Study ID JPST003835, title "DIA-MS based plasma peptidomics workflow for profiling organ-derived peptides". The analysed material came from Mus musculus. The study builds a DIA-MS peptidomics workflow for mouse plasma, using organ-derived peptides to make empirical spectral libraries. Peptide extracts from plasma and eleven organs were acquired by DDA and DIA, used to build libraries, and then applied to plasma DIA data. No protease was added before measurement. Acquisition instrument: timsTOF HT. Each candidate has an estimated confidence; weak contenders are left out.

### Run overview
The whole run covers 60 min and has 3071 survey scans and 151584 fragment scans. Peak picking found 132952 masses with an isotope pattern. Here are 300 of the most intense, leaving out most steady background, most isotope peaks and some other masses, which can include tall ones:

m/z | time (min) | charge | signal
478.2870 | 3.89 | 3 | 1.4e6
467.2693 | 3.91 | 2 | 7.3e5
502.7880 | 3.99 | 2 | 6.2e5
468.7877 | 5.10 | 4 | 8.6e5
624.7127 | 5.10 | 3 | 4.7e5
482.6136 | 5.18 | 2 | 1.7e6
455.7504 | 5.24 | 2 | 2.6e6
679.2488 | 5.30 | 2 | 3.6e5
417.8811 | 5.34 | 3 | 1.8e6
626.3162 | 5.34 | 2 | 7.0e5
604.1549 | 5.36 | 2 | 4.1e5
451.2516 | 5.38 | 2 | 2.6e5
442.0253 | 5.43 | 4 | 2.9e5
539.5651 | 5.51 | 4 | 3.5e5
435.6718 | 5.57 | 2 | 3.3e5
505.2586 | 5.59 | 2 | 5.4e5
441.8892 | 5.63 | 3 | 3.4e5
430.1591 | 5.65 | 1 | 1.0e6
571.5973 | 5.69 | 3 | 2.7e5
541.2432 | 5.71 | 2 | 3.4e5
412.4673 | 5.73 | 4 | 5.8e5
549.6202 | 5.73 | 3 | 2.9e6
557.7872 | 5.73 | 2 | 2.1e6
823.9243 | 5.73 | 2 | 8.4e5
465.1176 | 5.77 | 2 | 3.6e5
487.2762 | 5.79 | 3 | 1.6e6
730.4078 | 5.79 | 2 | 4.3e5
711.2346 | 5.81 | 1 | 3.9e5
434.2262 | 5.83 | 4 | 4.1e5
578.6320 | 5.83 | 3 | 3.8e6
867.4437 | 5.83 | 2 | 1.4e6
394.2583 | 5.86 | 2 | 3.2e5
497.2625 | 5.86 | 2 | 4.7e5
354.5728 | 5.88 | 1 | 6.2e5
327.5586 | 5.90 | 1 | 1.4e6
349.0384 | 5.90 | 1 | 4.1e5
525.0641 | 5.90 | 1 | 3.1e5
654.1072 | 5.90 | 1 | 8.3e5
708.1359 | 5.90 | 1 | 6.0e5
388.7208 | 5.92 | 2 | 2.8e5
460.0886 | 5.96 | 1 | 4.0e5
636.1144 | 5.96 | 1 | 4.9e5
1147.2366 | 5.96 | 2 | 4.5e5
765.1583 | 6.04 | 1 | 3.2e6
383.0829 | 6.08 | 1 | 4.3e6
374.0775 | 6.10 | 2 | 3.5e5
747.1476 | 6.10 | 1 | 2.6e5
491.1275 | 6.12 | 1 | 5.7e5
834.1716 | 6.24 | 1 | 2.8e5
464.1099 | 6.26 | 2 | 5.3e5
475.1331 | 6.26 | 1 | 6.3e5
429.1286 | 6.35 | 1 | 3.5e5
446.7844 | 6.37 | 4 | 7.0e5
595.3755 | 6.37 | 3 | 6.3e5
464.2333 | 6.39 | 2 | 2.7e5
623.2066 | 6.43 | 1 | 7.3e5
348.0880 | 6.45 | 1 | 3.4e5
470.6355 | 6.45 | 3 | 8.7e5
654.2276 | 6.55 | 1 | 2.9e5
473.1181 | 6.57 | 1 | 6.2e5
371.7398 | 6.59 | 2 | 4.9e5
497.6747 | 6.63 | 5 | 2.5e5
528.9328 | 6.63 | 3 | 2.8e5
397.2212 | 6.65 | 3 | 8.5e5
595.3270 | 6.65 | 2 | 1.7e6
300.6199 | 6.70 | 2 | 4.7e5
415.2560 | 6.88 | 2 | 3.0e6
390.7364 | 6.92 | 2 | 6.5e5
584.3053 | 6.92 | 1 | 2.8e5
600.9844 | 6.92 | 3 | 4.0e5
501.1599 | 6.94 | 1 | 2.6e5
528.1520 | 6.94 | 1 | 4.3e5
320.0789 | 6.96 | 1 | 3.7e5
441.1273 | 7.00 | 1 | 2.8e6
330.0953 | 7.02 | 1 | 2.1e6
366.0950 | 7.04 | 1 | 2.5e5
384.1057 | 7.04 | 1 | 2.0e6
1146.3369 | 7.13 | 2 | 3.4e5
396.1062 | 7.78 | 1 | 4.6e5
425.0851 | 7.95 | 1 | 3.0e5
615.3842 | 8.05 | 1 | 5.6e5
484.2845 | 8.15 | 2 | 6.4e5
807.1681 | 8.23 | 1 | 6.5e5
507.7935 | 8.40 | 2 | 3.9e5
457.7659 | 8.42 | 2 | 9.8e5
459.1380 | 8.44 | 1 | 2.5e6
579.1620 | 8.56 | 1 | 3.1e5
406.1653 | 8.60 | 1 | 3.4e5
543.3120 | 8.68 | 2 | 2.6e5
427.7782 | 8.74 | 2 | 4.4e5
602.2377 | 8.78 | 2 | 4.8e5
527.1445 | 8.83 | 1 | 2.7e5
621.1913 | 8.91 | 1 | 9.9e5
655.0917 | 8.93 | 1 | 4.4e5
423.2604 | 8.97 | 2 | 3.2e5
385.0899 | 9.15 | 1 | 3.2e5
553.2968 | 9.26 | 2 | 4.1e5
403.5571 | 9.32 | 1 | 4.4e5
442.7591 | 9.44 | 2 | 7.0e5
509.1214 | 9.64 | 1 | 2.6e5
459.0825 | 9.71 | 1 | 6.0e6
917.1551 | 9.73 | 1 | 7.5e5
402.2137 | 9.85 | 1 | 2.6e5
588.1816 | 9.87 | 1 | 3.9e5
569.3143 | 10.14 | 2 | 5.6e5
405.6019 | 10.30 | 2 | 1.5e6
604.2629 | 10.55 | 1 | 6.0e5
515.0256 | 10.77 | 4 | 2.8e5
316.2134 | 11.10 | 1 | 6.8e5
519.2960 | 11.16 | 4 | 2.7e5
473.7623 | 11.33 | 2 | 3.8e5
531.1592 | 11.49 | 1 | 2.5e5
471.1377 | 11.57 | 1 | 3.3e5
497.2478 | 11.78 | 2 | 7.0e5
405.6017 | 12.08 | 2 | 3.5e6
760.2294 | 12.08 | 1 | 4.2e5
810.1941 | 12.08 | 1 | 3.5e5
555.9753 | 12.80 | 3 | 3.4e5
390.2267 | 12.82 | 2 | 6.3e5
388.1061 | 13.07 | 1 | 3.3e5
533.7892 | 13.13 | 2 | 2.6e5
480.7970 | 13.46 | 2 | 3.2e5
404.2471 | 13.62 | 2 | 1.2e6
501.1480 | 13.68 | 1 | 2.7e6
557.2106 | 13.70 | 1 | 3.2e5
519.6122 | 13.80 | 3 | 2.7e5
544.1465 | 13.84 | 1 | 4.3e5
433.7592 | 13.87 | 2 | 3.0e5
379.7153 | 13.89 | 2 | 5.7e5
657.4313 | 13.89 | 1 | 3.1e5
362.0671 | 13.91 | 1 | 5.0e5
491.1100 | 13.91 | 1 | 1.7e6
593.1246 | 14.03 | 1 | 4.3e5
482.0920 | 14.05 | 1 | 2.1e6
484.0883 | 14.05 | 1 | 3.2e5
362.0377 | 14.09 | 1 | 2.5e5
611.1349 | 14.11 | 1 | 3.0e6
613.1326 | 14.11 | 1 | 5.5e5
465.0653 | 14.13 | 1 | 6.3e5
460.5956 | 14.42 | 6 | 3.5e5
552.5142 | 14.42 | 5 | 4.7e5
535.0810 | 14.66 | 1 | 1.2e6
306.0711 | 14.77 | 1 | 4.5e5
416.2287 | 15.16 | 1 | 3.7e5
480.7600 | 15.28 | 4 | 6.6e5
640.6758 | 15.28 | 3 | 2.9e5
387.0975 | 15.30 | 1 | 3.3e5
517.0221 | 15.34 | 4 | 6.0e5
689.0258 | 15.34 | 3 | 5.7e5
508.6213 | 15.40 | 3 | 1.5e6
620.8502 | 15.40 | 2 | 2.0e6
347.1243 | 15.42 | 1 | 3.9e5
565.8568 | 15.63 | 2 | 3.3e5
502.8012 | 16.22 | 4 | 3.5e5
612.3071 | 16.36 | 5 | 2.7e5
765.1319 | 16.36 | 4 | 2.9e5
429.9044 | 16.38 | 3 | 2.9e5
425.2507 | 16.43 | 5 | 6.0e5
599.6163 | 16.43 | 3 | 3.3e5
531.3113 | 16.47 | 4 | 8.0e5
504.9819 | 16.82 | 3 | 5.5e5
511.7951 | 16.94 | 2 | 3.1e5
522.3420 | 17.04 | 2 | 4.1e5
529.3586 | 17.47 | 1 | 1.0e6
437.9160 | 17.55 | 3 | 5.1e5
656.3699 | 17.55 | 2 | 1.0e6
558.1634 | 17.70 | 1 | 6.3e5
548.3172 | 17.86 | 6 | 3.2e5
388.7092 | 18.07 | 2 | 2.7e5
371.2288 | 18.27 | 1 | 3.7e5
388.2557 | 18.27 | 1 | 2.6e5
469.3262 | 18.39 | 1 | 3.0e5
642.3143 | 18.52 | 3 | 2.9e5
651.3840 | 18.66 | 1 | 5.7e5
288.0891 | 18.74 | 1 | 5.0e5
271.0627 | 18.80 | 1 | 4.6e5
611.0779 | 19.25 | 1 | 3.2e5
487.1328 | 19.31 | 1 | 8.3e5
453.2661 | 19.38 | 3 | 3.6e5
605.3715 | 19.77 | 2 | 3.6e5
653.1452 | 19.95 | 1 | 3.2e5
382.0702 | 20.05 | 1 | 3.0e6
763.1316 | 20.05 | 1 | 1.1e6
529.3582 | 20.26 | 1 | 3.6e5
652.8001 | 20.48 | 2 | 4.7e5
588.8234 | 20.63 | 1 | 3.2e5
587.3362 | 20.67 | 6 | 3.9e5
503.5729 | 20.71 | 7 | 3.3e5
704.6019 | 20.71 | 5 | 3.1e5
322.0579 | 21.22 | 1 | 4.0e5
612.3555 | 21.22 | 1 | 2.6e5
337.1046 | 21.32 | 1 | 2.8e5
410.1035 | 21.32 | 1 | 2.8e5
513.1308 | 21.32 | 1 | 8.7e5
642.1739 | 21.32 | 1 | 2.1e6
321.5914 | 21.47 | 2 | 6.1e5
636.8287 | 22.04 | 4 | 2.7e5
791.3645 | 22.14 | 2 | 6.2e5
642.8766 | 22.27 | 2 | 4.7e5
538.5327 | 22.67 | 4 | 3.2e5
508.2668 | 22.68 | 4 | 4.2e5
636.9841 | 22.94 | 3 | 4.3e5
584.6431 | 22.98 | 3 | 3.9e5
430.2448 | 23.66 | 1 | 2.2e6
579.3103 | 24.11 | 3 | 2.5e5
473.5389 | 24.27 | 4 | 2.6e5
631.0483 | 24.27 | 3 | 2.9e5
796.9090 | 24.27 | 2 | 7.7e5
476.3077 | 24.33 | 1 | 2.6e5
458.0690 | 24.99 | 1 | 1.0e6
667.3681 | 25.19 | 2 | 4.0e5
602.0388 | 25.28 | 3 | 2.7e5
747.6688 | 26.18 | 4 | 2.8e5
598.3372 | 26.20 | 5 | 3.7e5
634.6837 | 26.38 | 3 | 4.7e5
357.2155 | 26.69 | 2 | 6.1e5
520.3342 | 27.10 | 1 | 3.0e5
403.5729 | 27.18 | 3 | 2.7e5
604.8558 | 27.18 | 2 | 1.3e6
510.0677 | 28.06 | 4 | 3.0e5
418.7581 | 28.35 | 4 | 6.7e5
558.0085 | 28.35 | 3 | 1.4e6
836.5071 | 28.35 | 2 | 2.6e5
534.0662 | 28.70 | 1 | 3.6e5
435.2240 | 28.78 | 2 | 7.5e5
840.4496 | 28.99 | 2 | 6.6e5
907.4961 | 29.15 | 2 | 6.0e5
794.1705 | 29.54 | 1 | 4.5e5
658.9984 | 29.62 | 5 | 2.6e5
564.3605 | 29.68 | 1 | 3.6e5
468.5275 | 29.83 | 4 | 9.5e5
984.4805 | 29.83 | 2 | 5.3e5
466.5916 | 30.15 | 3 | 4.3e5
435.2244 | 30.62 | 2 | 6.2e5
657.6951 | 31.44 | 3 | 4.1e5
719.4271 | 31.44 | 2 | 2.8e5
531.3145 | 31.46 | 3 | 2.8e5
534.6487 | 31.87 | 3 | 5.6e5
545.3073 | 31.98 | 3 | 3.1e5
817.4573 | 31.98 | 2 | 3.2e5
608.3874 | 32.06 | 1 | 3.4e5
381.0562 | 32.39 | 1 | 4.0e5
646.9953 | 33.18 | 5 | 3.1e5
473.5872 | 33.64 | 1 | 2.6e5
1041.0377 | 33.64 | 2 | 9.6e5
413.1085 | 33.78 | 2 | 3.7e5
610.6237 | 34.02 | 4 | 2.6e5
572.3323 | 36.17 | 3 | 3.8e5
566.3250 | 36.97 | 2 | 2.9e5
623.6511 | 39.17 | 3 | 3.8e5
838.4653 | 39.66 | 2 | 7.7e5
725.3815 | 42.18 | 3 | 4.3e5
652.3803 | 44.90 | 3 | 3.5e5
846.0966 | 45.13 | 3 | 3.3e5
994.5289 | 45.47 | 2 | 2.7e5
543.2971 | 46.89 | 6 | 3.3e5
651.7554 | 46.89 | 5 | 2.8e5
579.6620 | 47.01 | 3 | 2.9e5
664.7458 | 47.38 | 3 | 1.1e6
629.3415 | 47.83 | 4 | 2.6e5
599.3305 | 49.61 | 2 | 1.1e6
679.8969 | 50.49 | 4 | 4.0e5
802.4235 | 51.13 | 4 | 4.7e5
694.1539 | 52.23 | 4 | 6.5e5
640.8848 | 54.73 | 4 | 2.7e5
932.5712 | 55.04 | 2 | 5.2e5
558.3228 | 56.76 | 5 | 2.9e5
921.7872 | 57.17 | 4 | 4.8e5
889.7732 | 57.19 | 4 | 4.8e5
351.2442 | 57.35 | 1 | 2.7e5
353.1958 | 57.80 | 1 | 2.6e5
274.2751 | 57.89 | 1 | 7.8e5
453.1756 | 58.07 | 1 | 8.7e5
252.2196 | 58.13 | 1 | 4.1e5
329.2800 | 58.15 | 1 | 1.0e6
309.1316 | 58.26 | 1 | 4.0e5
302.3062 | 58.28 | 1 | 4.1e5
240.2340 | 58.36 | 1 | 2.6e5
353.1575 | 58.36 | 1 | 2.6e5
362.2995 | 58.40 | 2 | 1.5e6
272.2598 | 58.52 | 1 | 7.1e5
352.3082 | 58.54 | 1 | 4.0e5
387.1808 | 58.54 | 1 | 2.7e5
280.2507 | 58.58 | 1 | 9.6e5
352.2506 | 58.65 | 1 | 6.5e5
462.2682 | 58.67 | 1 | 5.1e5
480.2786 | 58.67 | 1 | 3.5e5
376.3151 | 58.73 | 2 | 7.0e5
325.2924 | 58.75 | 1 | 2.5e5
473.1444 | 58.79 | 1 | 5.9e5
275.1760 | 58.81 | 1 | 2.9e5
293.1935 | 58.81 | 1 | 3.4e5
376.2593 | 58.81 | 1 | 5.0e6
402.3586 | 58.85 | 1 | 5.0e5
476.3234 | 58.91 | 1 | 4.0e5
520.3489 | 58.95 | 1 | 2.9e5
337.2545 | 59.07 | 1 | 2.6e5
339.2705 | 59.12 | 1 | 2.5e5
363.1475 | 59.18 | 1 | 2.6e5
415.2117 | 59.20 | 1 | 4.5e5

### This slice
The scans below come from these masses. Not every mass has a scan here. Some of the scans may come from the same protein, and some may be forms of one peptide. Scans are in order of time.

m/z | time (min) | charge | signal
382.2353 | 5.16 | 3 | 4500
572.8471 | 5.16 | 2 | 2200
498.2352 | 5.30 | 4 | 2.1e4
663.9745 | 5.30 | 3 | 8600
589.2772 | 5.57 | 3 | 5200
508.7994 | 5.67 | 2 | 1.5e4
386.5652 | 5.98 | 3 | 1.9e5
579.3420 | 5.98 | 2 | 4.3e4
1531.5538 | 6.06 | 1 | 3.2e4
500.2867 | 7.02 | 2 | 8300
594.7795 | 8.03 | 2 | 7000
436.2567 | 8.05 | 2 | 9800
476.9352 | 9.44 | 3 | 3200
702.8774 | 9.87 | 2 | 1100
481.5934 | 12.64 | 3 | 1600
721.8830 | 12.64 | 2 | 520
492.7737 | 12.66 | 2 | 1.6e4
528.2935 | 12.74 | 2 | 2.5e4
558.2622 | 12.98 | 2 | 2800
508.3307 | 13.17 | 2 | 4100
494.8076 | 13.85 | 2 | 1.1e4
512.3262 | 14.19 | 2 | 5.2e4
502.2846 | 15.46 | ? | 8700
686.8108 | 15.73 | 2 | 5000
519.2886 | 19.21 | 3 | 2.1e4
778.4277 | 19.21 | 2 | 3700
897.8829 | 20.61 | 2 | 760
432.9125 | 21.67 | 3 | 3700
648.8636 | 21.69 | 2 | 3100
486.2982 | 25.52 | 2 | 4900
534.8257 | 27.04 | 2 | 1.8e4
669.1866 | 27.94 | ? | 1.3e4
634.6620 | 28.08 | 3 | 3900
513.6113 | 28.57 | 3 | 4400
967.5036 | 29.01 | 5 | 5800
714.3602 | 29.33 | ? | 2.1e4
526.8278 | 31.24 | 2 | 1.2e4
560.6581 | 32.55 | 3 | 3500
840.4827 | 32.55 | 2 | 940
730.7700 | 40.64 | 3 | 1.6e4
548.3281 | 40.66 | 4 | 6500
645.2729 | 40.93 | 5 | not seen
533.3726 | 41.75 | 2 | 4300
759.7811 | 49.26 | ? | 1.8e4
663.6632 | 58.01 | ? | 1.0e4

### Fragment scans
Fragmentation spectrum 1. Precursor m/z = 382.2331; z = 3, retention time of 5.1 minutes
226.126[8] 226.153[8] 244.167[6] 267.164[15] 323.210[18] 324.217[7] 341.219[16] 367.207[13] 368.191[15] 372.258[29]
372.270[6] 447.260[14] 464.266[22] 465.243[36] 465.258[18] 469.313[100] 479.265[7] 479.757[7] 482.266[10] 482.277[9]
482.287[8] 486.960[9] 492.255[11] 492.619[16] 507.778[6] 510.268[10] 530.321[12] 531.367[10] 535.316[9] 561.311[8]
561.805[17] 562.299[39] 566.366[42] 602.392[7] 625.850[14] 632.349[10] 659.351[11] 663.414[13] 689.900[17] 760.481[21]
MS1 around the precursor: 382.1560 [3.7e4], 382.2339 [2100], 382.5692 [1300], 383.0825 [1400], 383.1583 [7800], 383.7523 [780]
Fragment ions:
372.26	y3
469.31	y4
566.37	y5
663.41	y6
760.48	y7
482.28	b4
367.21	b3-H2O
368.19	b3-NH3
464.27	b4-H2O
465.24	b4-NH3
561.31	b5-H2O
562.30	b5-NH3
659.35	b6-NH3
226.15	internal KP
323.21	internal KPP
Best hit: QQKPPPPPKK [99%]

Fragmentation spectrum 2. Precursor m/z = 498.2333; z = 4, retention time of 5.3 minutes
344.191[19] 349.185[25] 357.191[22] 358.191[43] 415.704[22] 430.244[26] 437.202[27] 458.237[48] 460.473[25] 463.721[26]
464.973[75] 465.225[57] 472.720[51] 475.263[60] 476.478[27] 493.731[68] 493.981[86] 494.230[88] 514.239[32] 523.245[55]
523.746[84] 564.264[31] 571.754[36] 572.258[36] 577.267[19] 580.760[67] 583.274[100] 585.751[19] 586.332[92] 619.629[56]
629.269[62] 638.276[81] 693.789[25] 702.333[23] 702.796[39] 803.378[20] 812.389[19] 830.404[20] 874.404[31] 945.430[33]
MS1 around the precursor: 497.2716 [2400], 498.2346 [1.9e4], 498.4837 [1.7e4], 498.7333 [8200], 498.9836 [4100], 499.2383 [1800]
Fragment ions:
437.20	y8^2
472.72	y9^2
523.25	y10^2
580.76	y11^2
638.28	y12^2
702.80	y13^2
357.19	b3
458.24	b4
586.33	b5
358.19	b6^2
830.40	b7
415.70	b7^2
945.43	b8
523.75	b9^2
564.26	b15^3
874.40	b16^2
583.27	b16^3
463.72	y9-H2O^2
514.24	y10-H2O^2
571.75	y11-H2O^2
629.27	y12-H2O^2
693.79	y13-H2O^2
349.19	b6-H2O^2
812.39	b7-H2O
430.24	a4
493.73	precursor-H2O^4
493.98	precursor-NH3^4
494.23	precursor-NH3^4 M+1
572.26	y11-H2O^2 M+1
Best hit: ARETKEDDTAGTRMQGHS [99%]

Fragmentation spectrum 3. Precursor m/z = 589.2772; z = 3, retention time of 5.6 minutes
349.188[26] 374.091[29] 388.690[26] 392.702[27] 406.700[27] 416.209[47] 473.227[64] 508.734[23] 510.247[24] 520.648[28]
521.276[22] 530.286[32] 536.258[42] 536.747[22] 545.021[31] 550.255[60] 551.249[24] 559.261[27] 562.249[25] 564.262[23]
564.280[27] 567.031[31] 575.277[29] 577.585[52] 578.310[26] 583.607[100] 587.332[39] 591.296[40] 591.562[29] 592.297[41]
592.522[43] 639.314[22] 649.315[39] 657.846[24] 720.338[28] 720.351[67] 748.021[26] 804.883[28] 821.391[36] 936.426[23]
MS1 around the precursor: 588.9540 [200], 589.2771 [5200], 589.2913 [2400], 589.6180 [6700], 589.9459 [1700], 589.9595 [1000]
Fragment ions:
592.30	y5
649.32	y6
720.35	y7
821.39	y8
936.43	y9
473.23	b8^2
559.26	b10^2
349.19	b6-H2O^2
406.70	b7-H2O^2
550.26	b10-H2O^2
583.61	precursor-NH3^3
416.21	internal RMQ
Best hit: ARETKEDDTAGTRMQG [90%]

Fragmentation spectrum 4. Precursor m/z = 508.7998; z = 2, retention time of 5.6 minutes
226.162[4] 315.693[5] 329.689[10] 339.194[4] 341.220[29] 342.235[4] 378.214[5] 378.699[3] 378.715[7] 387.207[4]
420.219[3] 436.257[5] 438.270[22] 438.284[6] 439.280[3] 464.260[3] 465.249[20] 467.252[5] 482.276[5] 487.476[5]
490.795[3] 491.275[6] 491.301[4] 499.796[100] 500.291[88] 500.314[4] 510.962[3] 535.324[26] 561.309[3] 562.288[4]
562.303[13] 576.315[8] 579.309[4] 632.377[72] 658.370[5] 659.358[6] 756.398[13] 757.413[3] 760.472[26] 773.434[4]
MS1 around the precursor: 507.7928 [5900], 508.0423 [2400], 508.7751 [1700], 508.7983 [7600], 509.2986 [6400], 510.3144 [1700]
Compared with scan 1, the neutral mass is about 128.09 Da lighter. The peaks in common include scan 1's b4. Moved by the same mass: scan 1's y4 to 341.22 (y3 here), y5 to 438.27 (y4 here), y6 to 535.32 (y5 here), y7 to 632.38 (y6 here).
Fragment ions:
341.22	y3
438.27	y4
535.32	y5
632.38	y6
760.47	y7
482.28	b4
773.43	b7
436.26	y8-NH3^2
464.26	b4-H2O
465.25	b4-NH3
561.31	b5-H2O
562.30	b5-NH3
658.37	b6-H2O
659.36	b6-NH3
329.69	b6-H2O^2
756.40	b7-NH3
378.21	b7-H2O^2
378.70	b7-NH3^2
499.80	precursor-H2O^2
500.29	precursor-NH3^2
Best hit: QQKPPPPPK [99%]

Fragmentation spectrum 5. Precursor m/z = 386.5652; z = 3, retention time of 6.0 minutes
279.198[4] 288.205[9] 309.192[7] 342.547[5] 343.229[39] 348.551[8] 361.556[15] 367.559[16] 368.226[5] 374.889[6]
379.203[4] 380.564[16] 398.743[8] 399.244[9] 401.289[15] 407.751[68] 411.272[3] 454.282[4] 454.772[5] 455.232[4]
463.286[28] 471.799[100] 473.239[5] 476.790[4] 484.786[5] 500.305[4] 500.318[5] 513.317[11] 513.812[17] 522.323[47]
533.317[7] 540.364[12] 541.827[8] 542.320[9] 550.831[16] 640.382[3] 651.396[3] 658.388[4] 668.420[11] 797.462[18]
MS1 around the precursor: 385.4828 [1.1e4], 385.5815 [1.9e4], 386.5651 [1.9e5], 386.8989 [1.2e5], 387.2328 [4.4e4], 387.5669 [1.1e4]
Fragment ions:
288.21	y2
401.29	y3
279.20	y4^2
343.23	y5^2
407.75	y6^2
471.80	y7^2
522.32	y8^2
348.55	y8^3
550.83	y9^2
367.56	y9^3
473.24	b5
379.20	b7^2
540.36	y4-NH3
668.42	y5-NH3
797.46	y6-NH3
398.74	y6-H2O^2
463.29	y7-NH3^2
513.32	y8-H2O^2
513.81	y8-NH3^2
541.83	y9-H2O^2
542.32	y9-NH3^2
455.23	b5-H2O
380.56	precursor-H2O^3
Best hit: GGTKEQRILR [99%]

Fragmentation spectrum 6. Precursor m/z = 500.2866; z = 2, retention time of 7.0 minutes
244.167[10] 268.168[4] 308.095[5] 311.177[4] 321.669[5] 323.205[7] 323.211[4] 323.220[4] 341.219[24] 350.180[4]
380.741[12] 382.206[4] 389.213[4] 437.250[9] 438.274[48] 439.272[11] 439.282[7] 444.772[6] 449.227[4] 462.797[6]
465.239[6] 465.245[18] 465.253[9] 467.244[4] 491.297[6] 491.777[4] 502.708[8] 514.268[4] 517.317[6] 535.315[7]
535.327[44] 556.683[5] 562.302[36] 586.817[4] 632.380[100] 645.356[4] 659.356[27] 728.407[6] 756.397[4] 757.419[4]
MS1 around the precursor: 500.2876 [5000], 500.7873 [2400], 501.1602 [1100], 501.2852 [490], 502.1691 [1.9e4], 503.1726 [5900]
Compared with scan 4, this peptide measures about 17.03 Da lighter. Shared peaks include scan 4's y3, y4, y5 and y6. Moved by the same mass: scan 4's b4 to 465.25.
Fragment ions:
244.17	y2
341.22	y3
438.27	y4
535.33	y5
268.17	y5^2
632.38	y6
380.74	y7^2
444.77	y8^2
465.25	b4
562.30	b5
659.36	b6
323.21	y3-H2O
350.18	b3-H2O
321.67	b6-NH3^2
437.25	a4
491.78	precursor-NH3^2
Best hit: [-17.0265]-QQKPPPPPK [99%]

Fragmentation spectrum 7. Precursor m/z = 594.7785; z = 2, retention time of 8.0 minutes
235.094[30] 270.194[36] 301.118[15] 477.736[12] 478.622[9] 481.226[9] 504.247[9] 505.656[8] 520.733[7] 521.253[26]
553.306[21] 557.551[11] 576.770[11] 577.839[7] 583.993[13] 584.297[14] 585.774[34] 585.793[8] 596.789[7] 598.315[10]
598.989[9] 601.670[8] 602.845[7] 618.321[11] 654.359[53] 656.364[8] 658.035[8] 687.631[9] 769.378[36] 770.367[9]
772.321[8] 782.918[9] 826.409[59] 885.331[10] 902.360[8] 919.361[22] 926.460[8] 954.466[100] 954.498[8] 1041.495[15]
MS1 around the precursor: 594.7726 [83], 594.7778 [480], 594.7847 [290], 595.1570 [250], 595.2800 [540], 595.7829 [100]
Fragment ions:
235.09	y2
919.36	y9
270.19	b2
553.31	b5
654.36	b6
769.38	b7
826.41	b8
954.47	b9
477.74	b9^2
1041.50	b10
521.25	b10^2
585.77	precursor-H2O^2
301.12	internal DGQ
Best hit: RLPGETDGQSE [99%]

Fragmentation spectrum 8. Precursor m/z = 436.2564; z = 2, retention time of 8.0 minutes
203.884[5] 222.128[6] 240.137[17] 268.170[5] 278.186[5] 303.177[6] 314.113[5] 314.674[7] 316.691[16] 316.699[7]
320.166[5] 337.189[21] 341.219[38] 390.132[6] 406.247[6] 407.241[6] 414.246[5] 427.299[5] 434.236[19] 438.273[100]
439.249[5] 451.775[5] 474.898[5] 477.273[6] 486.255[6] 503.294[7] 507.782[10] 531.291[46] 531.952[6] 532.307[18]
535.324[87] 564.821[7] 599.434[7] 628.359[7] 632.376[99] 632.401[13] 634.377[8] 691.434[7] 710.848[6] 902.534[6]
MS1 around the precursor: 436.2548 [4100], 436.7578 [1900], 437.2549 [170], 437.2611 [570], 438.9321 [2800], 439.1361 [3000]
Compared with scan 6, the neutral mass is about 128.06 Da lighter. Shared peaks include that scan's y3, y4, y5, y5^2 and y6. Moved by the same mass: that scan's b4 to 337.19 (b3 here), b5 to 434.24 (b4 here), b6 to 531.29 (b5 here).
Fragment ions:
341.22	y3
438.27	y4
535.32	y5
268.17	y5^2
632.38	y6
316.69	y6^2
240.14	b2
337.19	b3
434.24	b4
531.29	b5
314.67	b6^2
222.13	b2-H2O
320.17	b3-NH3
406.25	a4
503.29	a5
Best hit: [-17.0265]-QKPPPPPK [99%]

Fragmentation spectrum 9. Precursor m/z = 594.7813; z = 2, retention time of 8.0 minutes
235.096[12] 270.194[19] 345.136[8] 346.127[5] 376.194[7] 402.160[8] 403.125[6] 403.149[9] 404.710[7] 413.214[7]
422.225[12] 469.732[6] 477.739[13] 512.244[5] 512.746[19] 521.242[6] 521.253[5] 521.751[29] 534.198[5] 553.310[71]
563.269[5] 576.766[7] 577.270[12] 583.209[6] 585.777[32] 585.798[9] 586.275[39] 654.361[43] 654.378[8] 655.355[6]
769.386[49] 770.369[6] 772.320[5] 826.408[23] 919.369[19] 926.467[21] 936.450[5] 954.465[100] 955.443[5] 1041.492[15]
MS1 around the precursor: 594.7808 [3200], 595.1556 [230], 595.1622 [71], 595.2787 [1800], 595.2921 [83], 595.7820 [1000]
The same precursor as scan 7 and at about the same time. Recurring here: scan 7's b7, b8, b9, b9^2, b10, b10^2, y2 and y9.
Fragment ions:
235.10	y2
919.37	y9
270.19	b2
553.31	b5
654.36	b6
769.39	b7
826.41	b8
954.47	b9
477.74	b9^2
1041.49	b10
521.25	b10^2
345.14	y3-H2O
346.13	y3-NH3
402.16	y4-H2O
403.15	y4-NH3
376.19	b7-H2O^2
936.45	b9-H2O
512.24	b10-H2O^2
512.75	b10-NH3^2
926.47	a9
585.78	precursor-H2O^2
586.28	precursor-NH3^2
Best hit: RLPGETDGQSE [99%]

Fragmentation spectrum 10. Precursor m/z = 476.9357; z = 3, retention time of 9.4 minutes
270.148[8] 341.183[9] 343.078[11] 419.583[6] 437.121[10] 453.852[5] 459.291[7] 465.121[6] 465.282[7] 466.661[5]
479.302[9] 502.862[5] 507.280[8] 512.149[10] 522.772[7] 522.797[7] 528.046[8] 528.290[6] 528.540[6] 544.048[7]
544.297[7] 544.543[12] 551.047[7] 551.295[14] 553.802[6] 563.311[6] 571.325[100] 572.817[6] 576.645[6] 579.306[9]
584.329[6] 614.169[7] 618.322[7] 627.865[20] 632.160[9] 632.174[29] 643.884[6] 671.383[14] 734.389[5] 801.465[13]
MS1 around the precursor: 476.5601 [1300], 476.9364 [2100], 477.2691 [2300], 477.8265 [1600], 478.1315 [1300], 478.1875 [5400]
Fragment ions:
801.47	y6
465.28	y7^2
522.80	y8^2
571.33	y9^2
627.87	y10^2
671.38	y11^2
507.28	b9^2
270.15	b3-H2O
341.18	internal PDK
Best hit: SSLPDKKKEFLH [99%]

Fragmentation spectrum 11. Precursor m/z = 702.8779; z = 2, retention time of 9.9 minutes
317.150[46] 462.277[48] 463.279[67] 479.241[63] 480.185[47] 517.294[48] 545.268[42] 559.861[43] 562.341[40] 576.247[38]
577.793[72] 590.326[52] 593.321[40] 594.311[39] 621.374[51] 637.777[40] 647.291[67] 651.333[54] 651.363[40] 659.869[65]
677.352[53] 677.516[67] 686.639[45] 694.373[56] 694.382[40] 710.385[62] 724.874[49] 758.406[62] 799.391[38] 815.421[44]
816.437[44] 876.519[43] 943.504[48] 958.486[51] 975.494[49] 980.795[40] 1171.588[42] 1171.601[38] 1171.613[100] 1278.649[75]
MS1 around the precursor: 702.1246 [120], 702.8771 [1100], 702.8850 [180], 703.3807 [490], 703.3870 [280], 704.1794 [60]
Fragment ions:
517.29	y5
758.41	y8
815.42	y9
462.28	b4
590.33	b5
975.49	b10
1171.61	b12
545.27	y11-NH3^2
594.31	y12-H2O^2
479.24	b10-H2O^2
577.79	b12-NH3^2
694.37	precursor-NH3^2
Best hit: KAVYQGPGSSPVKS [90%]

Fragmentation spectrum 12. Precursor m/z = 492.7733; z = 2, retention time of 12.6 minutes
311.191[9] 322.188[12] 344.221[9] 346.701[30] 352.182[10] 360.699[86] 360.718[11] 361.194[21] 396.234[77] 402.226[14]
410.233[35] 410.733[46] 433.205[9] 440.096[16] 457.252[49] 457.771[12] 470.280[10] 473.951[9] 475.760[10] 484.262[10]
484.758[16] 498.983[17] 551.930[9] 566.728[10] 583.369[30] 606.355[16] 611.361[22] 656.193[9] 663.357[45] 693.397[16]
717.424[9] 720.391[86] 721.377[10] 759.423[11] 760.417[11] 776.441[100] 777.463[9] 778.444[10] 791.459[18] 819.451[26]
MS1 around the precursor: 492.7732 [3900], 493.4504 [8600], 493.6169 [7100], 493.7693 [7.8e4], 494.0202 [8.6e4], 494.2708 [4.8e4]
Fragment ions:
663.36	y5
776.44	y6
457.25	y7^2
322.19	b3
720.39	b6
360.70	b6^2
819.45	b7
410.23	b7^2
759.42	y6-NH3
352.18	b6-NH3^2
791.46	a7
484.26	precursor-NH3^2
Best hit: AHLRQNVF [95%]

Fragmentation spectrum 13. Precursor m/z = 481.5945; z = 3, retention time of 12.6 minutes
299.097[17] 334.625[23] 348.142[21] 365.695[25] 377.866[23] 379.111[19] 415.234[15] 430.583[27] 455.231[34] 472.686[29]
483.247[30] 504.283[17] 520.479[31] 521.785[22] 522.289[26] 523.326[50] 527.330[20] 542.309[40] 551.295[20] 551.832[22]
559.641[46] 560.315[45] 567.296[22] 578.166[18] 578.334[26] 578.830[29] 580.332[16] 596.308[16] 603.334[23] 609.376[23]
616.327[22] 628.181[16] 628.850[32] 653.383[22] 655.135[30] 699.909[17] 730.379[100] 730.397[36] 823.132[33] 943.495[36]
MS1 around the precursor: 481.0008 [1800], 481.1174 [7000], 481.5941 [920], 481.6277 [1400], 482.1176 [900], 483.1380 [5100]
Fragment ions:
504.28	y4
730.38	y6
365.70	y6^2
415.23	y7^2
943.50	y8
521.79	y9^2
578.33	y10^2
628.85	y11^2
596.31	b6-H2O
522.29	y9^2 M+1
Best hit: EGTIVNVPEKNSR [99%]

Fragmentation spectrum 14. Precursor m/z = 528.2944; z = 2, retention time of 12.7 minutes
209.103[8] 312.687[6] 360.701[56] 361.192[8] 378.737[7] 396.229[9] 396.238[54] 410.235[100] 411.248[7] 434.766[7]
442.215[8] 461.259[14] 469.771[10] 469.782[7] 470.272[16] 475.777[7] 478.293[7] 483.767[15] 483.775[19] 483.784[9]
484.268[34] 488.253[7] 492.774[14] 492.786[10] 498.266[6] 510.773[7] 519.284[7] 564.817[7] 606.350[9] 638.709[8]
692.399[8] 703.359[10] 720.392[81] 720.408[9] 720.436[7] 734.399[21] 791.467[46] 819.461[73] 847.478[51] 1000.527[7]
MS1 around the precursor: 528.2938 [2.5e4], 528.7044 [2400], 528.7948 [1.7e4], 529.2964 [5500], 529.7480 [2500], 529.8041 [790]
Compared with scan 12, this peptide measures about 71.04 Da heavier. The peaks in common include that scan's b6, b6^2, b7 and b7^2. Shifted by that mass, divided by the ion's charge: that scan's y5 to 734.40 (y6 here), y6 to 847.48 (y7 here), y7^2 to 492.77 (y8^2 here).
Fragment ions:
734.40	y6
847.48	y7
492.77	y8^2
209.10	b2
478.29	b4
606.35	b5
720.39	b6
360.70	b6^2
819.46	b7
410.24	b7^2
483.77	b8^2
484.27	y8-NH3^2
461.26	b4-NH3
703.36	b6-NH3
692.40	a6
791.47	a7
519.28	precursor-H2O^2
Best hit: AHLRQNVFA [99%]

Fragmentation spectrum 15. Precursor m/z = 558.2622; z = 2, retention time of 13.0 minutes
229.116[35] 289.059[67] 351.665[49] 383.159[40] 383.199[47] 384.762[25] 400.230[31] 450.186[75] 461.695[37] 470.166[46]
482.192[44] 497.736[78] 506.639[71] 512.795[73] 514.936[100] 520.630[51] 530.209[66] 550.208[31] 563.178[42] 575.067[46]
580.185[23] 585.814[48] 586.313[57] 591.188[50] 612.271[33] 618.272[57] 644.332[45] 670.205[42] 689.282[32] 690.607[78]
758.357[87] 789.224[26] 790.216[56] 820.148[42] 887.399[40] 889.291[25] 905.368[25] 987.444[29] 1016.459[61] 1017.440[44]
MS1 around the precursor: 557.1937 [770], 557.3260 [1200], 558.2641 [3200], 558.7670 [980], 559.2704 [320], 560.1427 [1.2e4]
Fragment ions:
400.23	y3
586.31	y4
758.36	y6
887.40	y7
229.12	b2
530.21	b5
383.20	y3-NH3
Best hit: VEEDGWPRQ [99%]

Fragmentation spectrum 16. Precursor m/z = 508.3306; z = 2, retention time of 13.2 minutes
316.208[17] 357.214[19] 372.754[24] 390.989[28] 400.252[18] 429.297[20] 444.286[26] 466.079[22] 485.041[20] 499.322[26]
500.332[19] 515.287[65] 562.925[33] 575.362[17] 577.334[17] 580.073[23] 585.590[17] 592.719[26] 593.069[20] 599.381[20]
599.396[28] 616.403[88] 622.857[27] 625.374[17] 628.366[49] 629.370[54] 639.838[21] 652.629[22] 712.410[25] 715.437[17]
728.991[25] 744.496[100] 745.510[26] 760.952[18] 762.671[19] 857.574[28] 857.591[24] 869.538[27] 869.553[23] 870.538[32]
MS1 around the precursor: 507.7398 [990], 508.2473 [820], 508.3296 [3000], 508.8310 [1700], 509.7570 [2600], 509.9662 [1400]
Fragment ions:
616.40	y5
744.50	y6
372.75	y6^2
857.57	y7
429.30	y7^2
400.25	b4
515.29	b5
628.37	b6
869.54	b8
599.38	y5-NH3
499.32	precursor-H2O^2
357.21	internal LKD
Best hit: SALKDLKIK [90%]; or TGLKEVIKK [10%]

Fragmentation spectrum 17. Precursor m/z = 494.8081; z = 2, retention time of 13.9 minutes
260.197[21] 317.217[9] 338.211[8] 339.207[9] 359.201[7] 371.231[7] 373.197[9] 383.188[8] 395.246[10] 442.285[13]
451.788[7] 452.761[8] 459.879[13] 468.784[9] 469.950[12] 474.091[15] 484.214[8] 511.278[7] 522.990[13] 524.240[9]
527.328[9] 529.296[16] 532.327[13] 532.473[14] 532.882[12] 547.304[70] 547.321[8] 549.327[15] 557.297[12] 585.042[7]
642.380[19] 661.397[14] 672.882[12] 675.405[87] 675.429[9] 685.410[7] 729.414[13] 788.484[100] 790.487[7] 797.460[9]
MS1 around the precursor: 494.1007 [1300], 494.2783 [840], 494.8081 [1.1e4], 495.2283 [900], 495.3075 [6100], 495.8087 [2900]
Fragment ions:
260.20	y2
317.22	y3
547.30	y5
675.41	y6
338.21	y6^2
788.48	y7
729.41	b7
529.30	y5-H2O
442.29	y8-H2O^2
Best hit: SILKTEGLK [98%]

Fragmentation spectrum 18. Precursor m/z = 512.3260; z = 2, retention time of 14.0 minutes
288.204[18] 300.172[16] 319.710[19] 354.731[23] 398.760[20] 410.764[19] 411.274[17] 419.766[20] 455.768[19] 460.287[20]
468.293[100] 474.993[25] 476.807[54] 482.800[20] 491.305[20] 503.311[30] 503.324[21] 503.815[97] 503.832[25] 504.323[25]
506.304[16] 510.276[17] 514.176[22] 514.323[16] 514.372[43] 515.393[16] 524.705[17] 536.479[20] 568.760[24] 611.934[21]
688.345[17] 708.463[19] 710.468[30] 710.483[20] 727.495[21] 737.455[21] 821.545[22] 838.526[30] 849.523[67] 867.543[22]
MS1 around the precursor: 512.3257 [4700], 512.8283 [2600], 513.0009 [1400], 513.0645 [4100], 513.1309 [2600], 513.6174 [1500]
Fragment ions:
288.20	y2
514.37	y4
727.50	y6
476.81	y8^2
510.28	b5
849.52	b8
710.47	y6-NH3
838.53	y7-NH3
419.77	y7-NH3^2
468.29	y8-NH3^2
503.32	precursor-H2O^2
503.82	precursor-NH3^2
Best hit: APQGRLLIR [98%]

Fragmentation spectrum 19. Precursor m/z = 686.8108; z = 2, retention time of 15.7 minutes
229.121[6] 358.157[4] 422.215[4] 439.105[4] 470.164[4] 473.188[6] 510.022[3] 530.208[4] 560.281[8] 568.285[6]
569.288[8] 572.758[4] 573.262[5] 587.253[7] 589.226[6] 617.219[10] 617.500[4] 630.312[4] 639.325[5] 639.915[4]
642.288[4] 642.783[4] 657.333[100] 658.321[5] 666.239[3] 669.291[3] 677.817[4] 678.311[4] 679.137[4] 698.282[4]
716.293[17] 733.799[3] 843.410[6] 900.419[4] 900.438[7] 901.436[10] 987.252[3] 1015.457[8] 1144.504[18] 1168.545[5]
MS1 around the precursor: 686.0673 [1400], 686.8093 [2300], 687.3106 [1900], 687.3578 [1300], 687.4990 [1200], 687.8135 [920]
Against scan 15, this peptide measures about 257.10 Da heavier. Shared peaks include scan 15's b2 and b5. Moved by the same mass: scan 15's y3 to 657.33 (y6 here), y4 to 843.41 (y7 here), y6 to 1015.46 (y9 here), y7 to 1144.50 (y10 here).
Fragment ions:
560.28	y5
657.33	y6
843.41	y7
422.22	y7^2
900.44	y8
1015.46	y9
1144.50	y10
572.76	y10^2
229.12	b2
358.16	b3
473.19	b4
530.21	b5
716.29	b6
1168.55	b10
642.29	b11^2
639.33	y6-H2O
698.28	b6-H2O
677.82	precursor-H2O^2
568.29	internal PRQAD
573.26	y10^2 M+1
Best hit: VEEDGWPRQADA [99%]

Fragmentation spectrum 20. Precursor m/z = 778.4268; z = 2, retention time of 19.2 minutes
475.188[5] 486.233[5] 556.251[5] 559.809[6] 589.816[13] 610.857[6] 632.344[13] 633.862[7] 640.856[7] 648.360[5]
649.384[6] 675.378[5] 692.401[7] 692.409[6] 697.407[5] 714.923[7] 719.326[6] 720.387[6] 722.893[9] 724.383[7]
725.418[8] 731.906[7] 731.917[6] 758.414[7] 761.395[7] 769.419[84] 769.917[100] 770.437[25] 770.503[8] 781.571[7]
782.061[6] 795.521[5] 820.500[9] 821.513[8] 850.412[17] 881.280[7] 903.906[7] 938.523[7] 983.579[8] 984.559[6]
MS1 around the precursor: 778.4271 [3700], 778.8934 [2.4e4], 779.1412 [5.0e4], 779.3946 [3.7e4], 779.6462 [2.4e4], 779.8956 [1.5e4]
Fragment ions:
692.41	y6
820.50	y7
983.58	y8
640.86	b10^2
675.38	y6-NH3
556.25	b5-NH3
719.33	b6-NH3
632.34	b10-NH3^2
731.91	b12-H2O^2
769.42	precursor-H2O^2
769.92	precursor-NH3^2
Best hit: QMNKAYKRLFLSG [90%]

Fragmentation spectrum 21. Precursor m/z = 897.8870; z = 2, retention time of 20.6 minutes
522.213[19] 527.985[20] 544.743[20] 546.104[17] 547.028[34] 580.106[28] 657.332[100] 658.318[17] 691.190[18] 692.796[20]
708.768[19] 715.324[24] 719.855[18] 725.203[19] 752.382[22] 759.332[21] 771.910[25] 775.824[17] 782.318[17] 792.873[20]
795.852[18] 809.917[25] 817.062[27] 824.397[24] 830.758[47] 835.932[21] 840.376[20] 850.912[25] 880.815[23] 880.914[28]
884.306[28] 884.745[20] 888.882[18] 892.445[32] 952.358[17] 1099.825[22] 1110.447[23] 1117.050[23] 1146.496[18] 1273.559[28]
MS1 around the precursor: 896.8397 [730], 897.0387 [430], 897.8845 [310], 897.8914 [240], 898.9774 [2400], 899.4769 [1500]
Fragment ions:
657.33	y6
1273.56	y11
715.32	y13^2
522.21	b5
952.36	b9
795.85	b14^2
888.88	precursor-H2O^2
Best hit: YDSGVEEDGWPRQADA [90%]

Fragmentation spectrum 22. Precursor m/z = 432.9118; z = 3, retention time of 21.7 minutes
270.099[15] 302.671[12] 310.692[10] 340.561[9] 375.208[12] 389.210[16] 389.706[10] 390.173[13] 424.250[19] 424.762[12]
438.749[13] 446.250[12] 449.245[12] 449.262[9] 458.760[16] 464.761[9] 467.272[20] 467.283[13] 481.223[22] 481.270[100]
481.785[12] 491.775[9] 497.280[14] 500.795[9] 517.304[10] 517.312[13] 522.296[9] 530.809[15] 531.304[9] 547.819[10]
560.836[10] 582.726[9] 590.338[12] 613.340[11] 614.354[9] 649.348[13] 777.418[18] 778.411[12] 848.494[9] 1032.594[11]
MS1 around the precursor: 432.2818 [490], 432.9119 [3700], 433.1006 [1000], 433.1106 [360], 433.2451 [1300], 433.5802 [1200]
Against scan 14, the neutral mass is about 241.14 Da heavier. Shifted by that mass, divided by the ion's charge: scan 14's b6^2 to 481.27 (b9^2 here), b7^2 to 530.81 (b10^2 here), y8^2 to 613.34 (y11^2 here).
Fragment ions:
613.34	y11^2
424.25	b8^2
481.27	b9^2
530.81	b10^2
522.30	b10-NH3^2
Best hit: ALGAHLRQNVFA [90%]

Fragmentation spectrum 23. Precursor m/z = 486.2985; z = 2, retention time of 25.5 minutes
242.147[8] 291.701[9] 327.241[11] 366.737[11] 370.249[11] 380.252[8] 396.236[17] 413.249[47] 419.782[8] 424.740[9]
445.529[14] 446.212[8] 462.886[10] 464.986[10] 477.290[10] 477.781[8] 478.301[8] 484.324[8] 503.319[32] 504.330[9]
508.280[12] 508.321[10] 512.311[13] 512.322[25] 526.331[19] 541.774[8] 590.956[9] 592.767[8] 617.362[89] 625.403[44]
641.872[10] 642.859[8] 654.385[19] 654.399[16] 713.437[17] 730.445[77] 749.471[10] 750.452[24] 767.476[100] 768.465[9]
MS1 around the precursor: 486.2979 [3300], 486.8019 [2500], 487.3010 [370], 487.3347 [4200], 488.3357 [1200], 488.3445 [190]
Fragment ions:
503.32	y5
617.36	y6
730.45	y7
242.15	b3
654.40	b7
767.48	b8
749.47	b8-H2O
750.45	b8-NH3
477.29	precursor-H2O^2
477.78	precursor-NH3^2
413.25	internal LNGK
Best hit: AGILNGKLVS [99%]

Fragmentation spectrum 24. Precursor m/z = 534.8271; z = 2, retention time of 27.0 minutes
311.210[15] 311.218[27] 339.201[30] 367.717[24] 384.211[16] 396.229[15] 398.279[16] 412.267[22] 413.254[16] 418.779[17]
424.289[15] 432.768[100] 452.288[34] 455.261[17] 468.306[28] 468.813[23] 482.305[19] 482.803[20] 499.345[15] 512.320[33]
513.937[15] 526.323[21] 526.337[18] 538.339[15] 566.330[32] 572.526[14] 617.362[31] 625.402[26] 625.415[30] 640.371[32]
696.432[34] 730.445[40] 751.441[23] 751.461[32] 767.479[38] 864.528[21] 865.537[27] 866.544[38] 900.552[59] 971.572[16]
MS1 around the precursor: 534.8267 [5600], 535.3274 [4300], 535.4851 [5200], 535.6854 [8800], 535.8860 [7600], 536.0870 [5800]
Compared with scan 23, the neutral mass is about 97.06 Da heavier. Shared peaks include that scan's y6 and y7. Moved by the same mass: that scan's b3 to 339.20 (b4 here), b7 to 751.44 (b8 here), b8 to 864.53 (b9 here).
Fragment ions:
617.36	y6
730.45	y7
900.55	y9
339.20	b4
452.29	b5
566.33	b6
751.44	b8
864.53	b9
432.77	b9^2
482.31	b10^2
367.72	b8-NH3^2
311.21	a4
424.29	a5
482.80	b10^2 M+1
Best hit: PAGILNGKLVS [99%]

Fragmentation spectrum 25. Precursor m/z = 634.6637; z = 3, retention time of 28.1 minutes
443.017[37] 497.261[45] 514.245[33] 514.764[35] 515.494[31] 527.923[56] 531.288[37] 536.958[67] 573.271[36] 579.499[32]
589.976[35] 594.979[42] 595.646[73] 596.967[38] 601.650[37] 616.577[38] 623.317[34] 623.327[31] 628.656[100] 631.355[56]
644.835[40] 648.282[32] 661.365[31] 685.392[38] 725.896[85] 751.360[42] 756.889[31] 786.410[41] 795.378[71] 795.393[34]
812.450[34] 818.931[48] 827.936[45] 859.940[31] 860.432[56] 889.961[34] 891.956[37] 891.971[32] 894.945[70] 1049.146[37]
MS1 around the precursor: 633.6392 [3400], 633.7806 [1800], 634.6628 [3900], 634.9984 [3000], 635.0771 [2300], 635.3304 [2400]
Fragment ions:
644.84	y10^2
795.38	y13^2
894.95	y15^2
596.97	y15^3
891.96	b15^2
628.66	precursor-H2O^3
Best hit: LAKEGDHLQISKEWFT [90%]

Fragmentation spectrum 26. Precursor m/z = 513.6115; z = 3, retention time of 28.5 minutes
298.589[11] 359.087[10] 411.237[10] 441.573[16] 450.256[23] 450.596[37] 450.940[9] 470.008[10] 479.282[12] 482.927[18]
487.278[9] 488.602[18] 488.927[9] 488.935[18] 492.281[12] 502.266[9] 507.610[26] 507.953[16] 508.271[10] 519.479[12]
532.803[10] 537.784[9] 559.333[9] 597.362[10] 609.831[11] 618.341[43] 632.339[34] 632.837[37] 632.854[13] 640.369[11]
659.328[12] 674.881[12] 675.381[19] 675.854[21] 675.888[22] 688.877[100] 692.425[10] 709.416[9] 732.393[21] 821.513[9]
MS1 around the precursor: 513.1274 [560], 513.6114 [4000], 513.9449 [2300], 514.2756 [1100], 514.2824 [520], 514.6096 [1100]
Fragment ions:
492.28	y8^2
502.27	b8^2
632.34	b10^2
688.88	b11^2
732.39	b12^2
675.38	y6-NH3
640.37	y11-NH3^2
507.61	precursor-H2O^3
632.84	b10^2 M+1
Best hit: [-17.0265]-QMNKAYKRLFLSG [90%]

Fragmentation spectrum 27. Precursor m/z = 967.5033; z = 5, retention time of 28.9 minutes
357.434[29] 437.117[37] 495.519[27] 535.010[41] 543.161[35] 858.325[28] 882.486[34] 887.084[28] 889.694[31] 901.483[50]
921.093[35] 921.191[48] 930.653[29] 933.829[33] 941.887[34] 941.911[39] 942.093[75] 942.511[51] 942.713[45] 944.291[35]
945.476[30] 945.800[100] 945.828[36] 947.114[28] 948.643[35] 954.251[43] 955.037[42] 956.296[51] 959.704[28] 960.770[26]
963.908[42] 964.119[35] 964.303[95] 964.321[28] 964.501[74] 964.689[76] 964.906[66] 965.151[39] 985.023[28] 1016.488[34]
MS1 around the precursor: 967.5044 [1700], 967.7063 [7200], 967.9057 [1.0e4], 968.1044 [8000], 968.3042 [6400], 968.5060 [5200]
Fragment ions: -
Best hit: no confident match

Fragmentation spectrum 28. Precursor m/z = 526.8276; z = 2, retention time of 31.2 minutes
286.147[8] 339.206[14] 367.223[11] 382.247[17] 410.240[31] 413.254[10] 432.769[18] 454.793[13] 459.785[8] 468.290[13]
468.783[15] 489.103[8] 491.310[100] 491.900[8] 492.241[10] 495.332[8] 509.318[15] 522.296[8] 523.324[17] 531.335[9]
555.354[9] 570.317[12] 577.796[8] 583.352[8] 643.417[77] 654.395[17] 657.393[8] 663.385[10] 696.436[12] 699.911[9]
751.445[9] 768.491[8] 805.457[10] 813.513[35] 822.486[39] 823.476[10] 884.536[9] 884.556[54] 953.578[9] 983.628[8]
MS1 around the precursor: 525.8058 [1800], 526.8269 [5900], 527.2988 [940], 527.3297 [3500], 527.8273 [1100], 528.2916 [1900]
Fragment ions:
643.42	y6
813.51	y8
884.56	y9
491.31	y10^2
410.24	b5
523.32	b6
822.49	b9
468.29	b10^2
805.46	b9-NH3
382.25	a5
495.33	a6
339.21	internal PAGI
413.25	internal LNGK
Best hit: APAGILNGKLV [99%]

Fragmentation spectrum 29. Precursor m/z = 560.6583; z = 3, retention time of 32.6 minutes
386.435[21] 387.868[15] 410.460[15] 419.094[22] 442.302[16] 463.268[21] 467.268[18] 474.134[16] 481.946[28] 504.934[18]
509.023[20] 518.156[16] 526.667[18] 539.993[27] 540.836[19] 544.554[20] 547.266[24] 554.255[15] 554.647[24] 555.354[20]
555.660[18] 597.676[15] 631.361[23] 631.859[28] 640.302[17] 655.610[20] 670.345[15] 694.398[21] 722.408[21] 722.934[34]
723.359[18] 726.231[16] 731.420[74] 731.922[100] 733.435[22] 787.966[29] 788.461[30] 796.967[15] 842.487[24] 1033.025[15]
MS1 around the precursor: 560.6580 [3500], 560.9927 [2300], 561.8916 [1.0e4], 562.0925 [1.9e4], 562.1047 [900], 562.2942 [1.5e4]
Fragment ions:
796.97	y15^2
442.30	b4
842.49	b8
731.42	b14^2
787.97	b15^2
467.27	y9-H2O^2
731.92	y14-NH3^2
788.46	y15-NH3^2
694.40	b13-NH3^2
722.41	b14-H2O^2
554.65	precursor-H2O^3
Best hit: SILKTEGLKGIYTGLS [90%]

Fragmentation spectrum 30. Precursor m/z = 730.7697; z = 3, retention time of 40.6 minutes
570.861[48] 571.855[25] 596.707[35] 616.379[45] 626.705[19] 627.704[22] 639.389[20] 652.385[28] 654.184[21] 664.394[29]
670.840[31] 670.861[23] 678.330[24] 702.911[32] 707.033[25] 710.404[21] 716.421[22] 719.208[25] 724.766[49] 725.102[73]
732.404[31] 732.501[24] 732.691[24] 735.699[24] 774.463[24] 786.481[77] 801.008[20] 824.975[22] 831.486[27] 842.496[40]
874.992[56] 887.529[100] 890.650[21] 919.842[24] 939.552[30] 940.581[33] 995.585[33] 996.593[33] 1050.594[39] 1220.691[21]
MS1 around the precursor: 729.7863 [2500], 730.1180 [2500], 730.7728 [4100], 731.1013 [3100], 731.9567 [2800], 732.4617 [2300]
Fragment ions:
616.38	y6
786.48	y8
887.53	y9
1050.59	y10
1220.69	y12
874.99	y17^2
995.59	y19^2
842.50	b8
570.86	b11^2
652.39	b12^2
702.91	b13^2
831.49	b16^2
724.77	precursor-H2O^3
725.10	precursor-NH3^3
Best hit: SILKTEGLKGIYTGLSAGLLR [90%]

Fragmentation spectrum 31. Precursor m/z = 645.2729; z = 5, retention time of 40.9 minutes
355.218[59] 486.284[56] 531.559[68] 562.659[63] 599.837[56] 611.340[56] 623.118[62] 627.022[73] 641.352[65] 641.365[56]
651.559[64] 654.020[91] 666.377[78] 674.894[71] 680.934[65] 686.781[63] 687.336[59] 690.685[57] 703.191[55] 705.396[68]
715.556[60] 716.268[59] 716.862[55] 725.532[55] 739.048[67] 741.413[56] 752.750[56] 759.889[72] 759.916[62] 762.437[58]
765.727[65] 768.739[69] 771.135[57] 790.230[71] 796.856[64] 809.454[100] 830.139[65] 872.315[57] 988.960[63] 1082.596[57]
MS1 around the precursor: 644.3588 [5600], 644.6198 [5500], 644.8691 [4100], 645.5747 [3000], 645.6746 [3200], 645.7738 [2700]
Fragment ions: -
Best hit: not identified

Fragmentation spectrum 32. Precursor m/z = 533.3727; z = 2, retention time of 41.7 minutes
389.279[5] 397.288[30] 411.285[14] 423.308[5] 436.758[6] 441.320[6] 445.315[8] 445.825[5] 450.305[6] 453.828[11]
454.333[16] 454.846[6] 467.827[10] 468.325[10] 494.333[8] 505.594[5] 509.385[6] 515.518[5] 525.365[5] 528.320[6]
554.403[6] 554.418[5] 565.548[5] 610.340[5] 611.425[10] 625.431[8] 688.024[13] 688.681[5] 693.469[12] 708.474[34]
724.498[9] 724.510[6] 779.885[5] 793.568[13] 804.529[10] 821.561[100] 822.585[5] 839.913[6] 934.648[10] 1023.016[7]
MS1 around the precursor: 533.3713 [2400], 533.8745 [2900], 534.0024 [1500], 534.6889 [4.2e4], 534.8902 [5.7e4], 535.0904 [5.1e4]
Fragment ions:
625.43	y6
441.32	b4
708.47	b7
821.56	b8
411.29	b8^2
934.65	b9
467.83	b9^2
423.31	b4-H2O
804.53	b8-NH3
793.57	a8
494.33	internal PLGLL
468.33	b9^2 M+1
Best hit: KAKLPLGLLL [90%]

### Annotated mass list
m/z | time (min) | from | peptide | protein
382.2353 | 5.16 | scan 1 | QQKPPPPPKK | Clpx
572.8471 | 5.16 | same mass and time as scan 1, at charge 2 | QQKPPPPPKK | Clpx
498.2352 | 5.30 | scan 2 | ARETKEDDTAGTRMQGHS | Dpys
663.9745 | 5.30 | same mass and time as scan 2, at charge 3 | ARETKEDDTAGTRMQGHS | Dpys
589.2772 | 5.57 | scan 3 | ARETKEDDTAGTRMQG | Dpys
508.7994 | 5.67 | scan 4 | QQKPPPPPK | Clpx
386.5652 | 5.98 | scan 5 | GGTKEQRILR | Comt
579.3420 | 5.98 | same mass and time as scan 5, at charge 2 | GGTKEQRILR | Comt
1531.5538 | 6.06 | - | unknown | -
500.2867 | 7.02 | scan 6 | [-17.0265]-QQKPPPPPK | Clpx
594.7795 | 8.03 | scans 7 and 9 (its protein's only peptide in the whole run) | RLPGETDGQSE | Lyplal1 (rests on one peptide)
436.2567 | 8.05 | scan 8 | [-17.0265]-QKPPPPPK | Clpx
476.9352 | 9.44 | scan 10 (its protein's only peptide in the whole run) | SSLPDKKKEFLH | Lias (rests on one peptide)
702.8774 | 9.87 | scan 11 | KAVYQGPGSSPVKS | Comt
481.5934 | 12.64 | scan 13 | EGTIVNVPEKNSR | Clpx
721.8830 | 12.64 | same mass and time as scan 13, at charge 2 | EGTIVNVPEKNSR | Clpx
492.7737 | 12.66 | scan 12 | AHLRQNVF | Mthfd1
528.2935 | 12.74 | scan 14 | AHLRQNVFA | Mthfd1
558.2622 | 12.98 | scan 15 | VEEDGWPRQ | Clpx
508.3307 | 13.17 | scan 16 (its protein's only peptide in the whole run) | SALKDLKIK | Arpc1b (rests on one peptide)
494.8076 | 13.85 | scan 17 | SILKTEGLK | Slc25a11
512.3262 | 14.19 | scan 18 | APQGRLLIR | Dpys
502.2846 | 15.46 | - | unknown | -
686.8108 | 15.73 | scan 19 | VEEDGWPRQADA | Clpx
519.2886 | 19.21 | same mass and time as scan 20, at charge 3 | QMNKAYKRLFLSG | Slc25a11
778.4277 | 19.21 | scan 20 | QMNKAYKRLFLSG | Slc25a11
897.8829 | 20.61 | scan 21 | YDSGVEEDGWPRQADA | Clpx
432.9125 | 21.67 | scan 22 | ALGAHLRQNVFA | Mthfd1
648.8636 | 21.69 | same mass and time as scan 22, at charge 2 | ALGAHLRQNVFA | Mthfd1
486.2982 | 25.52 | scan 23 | AGILNGKLVS | Mthfd1
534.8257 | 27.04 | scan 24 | PAGILNGKLVS | Mthfd1
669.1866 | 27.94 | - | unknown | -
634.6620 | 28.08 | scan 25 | LAKEGDHLQISKEWFT | Ppt1
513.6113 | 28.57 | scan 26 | [-17.0265]-QMNKAYKRLFLSG | Slc25a11
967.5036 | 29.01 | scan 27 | unknown | -
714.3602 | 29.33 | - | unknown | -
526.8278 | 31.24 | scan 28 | APAGILNGKLV | Mthfd1
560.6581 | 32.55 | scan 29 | SILKTEGLKGIYTGLS | Slc25a11
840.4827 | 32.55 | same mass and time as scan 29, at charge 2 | SILKTEGLKGIYTGLS | Slc25a11
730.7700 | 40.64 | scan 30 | SILKTEGLKGIYTGLSAGLLR | Slc25a11
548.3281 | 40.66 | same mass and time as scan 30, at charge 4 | SILKTEGLKGIYTGLSAGLLR | Slc25a11
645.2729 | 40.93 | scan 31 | unknown | -
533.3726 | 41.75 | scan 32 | KAKLPLGLLL | Sec24a
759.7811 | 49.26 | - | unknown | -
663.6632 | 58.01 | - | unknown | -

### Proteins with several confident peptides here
- Scans 1, 4, 6, 8, 13, 15, 19 and 21: 7 peptides of ATP-dependent clpX-like chaperone, mitochondrial (Clpx, Q9JHS4). These scans cover residues 163-172, 390-402 and 616-631 of its 634 residues.
- Scans 2, 3 and 18: 3 peptides of Dihydropyrimidinase (Dpys, Q9EQF5). These scans cover residues 2-10 and 502-519 of its 519 residues.
- Scans 5 and 11: 2 peptides of Catechol O-methyltransferase (Comt, O88587). These scans cover residues 45-54 and 252-265 of its 265 residues.
- Scans 12, 14, 22, 23, 24 and 28: 6 peptides of C-1-tetrahydrofolate synthase, cytoplasmic (Mthfd1, Q922D8). These scans cover residues 2-13 and 396-407 of its 935 residues.
- Scans 17, 20, 26, 29 and 30: 4 peptides of Mitochondrial 2-oxoglutarate/malate carrier protein (Slc25a11, Q9CR62). These scans cover residues 70-90 and 302-314 of its 314 residues.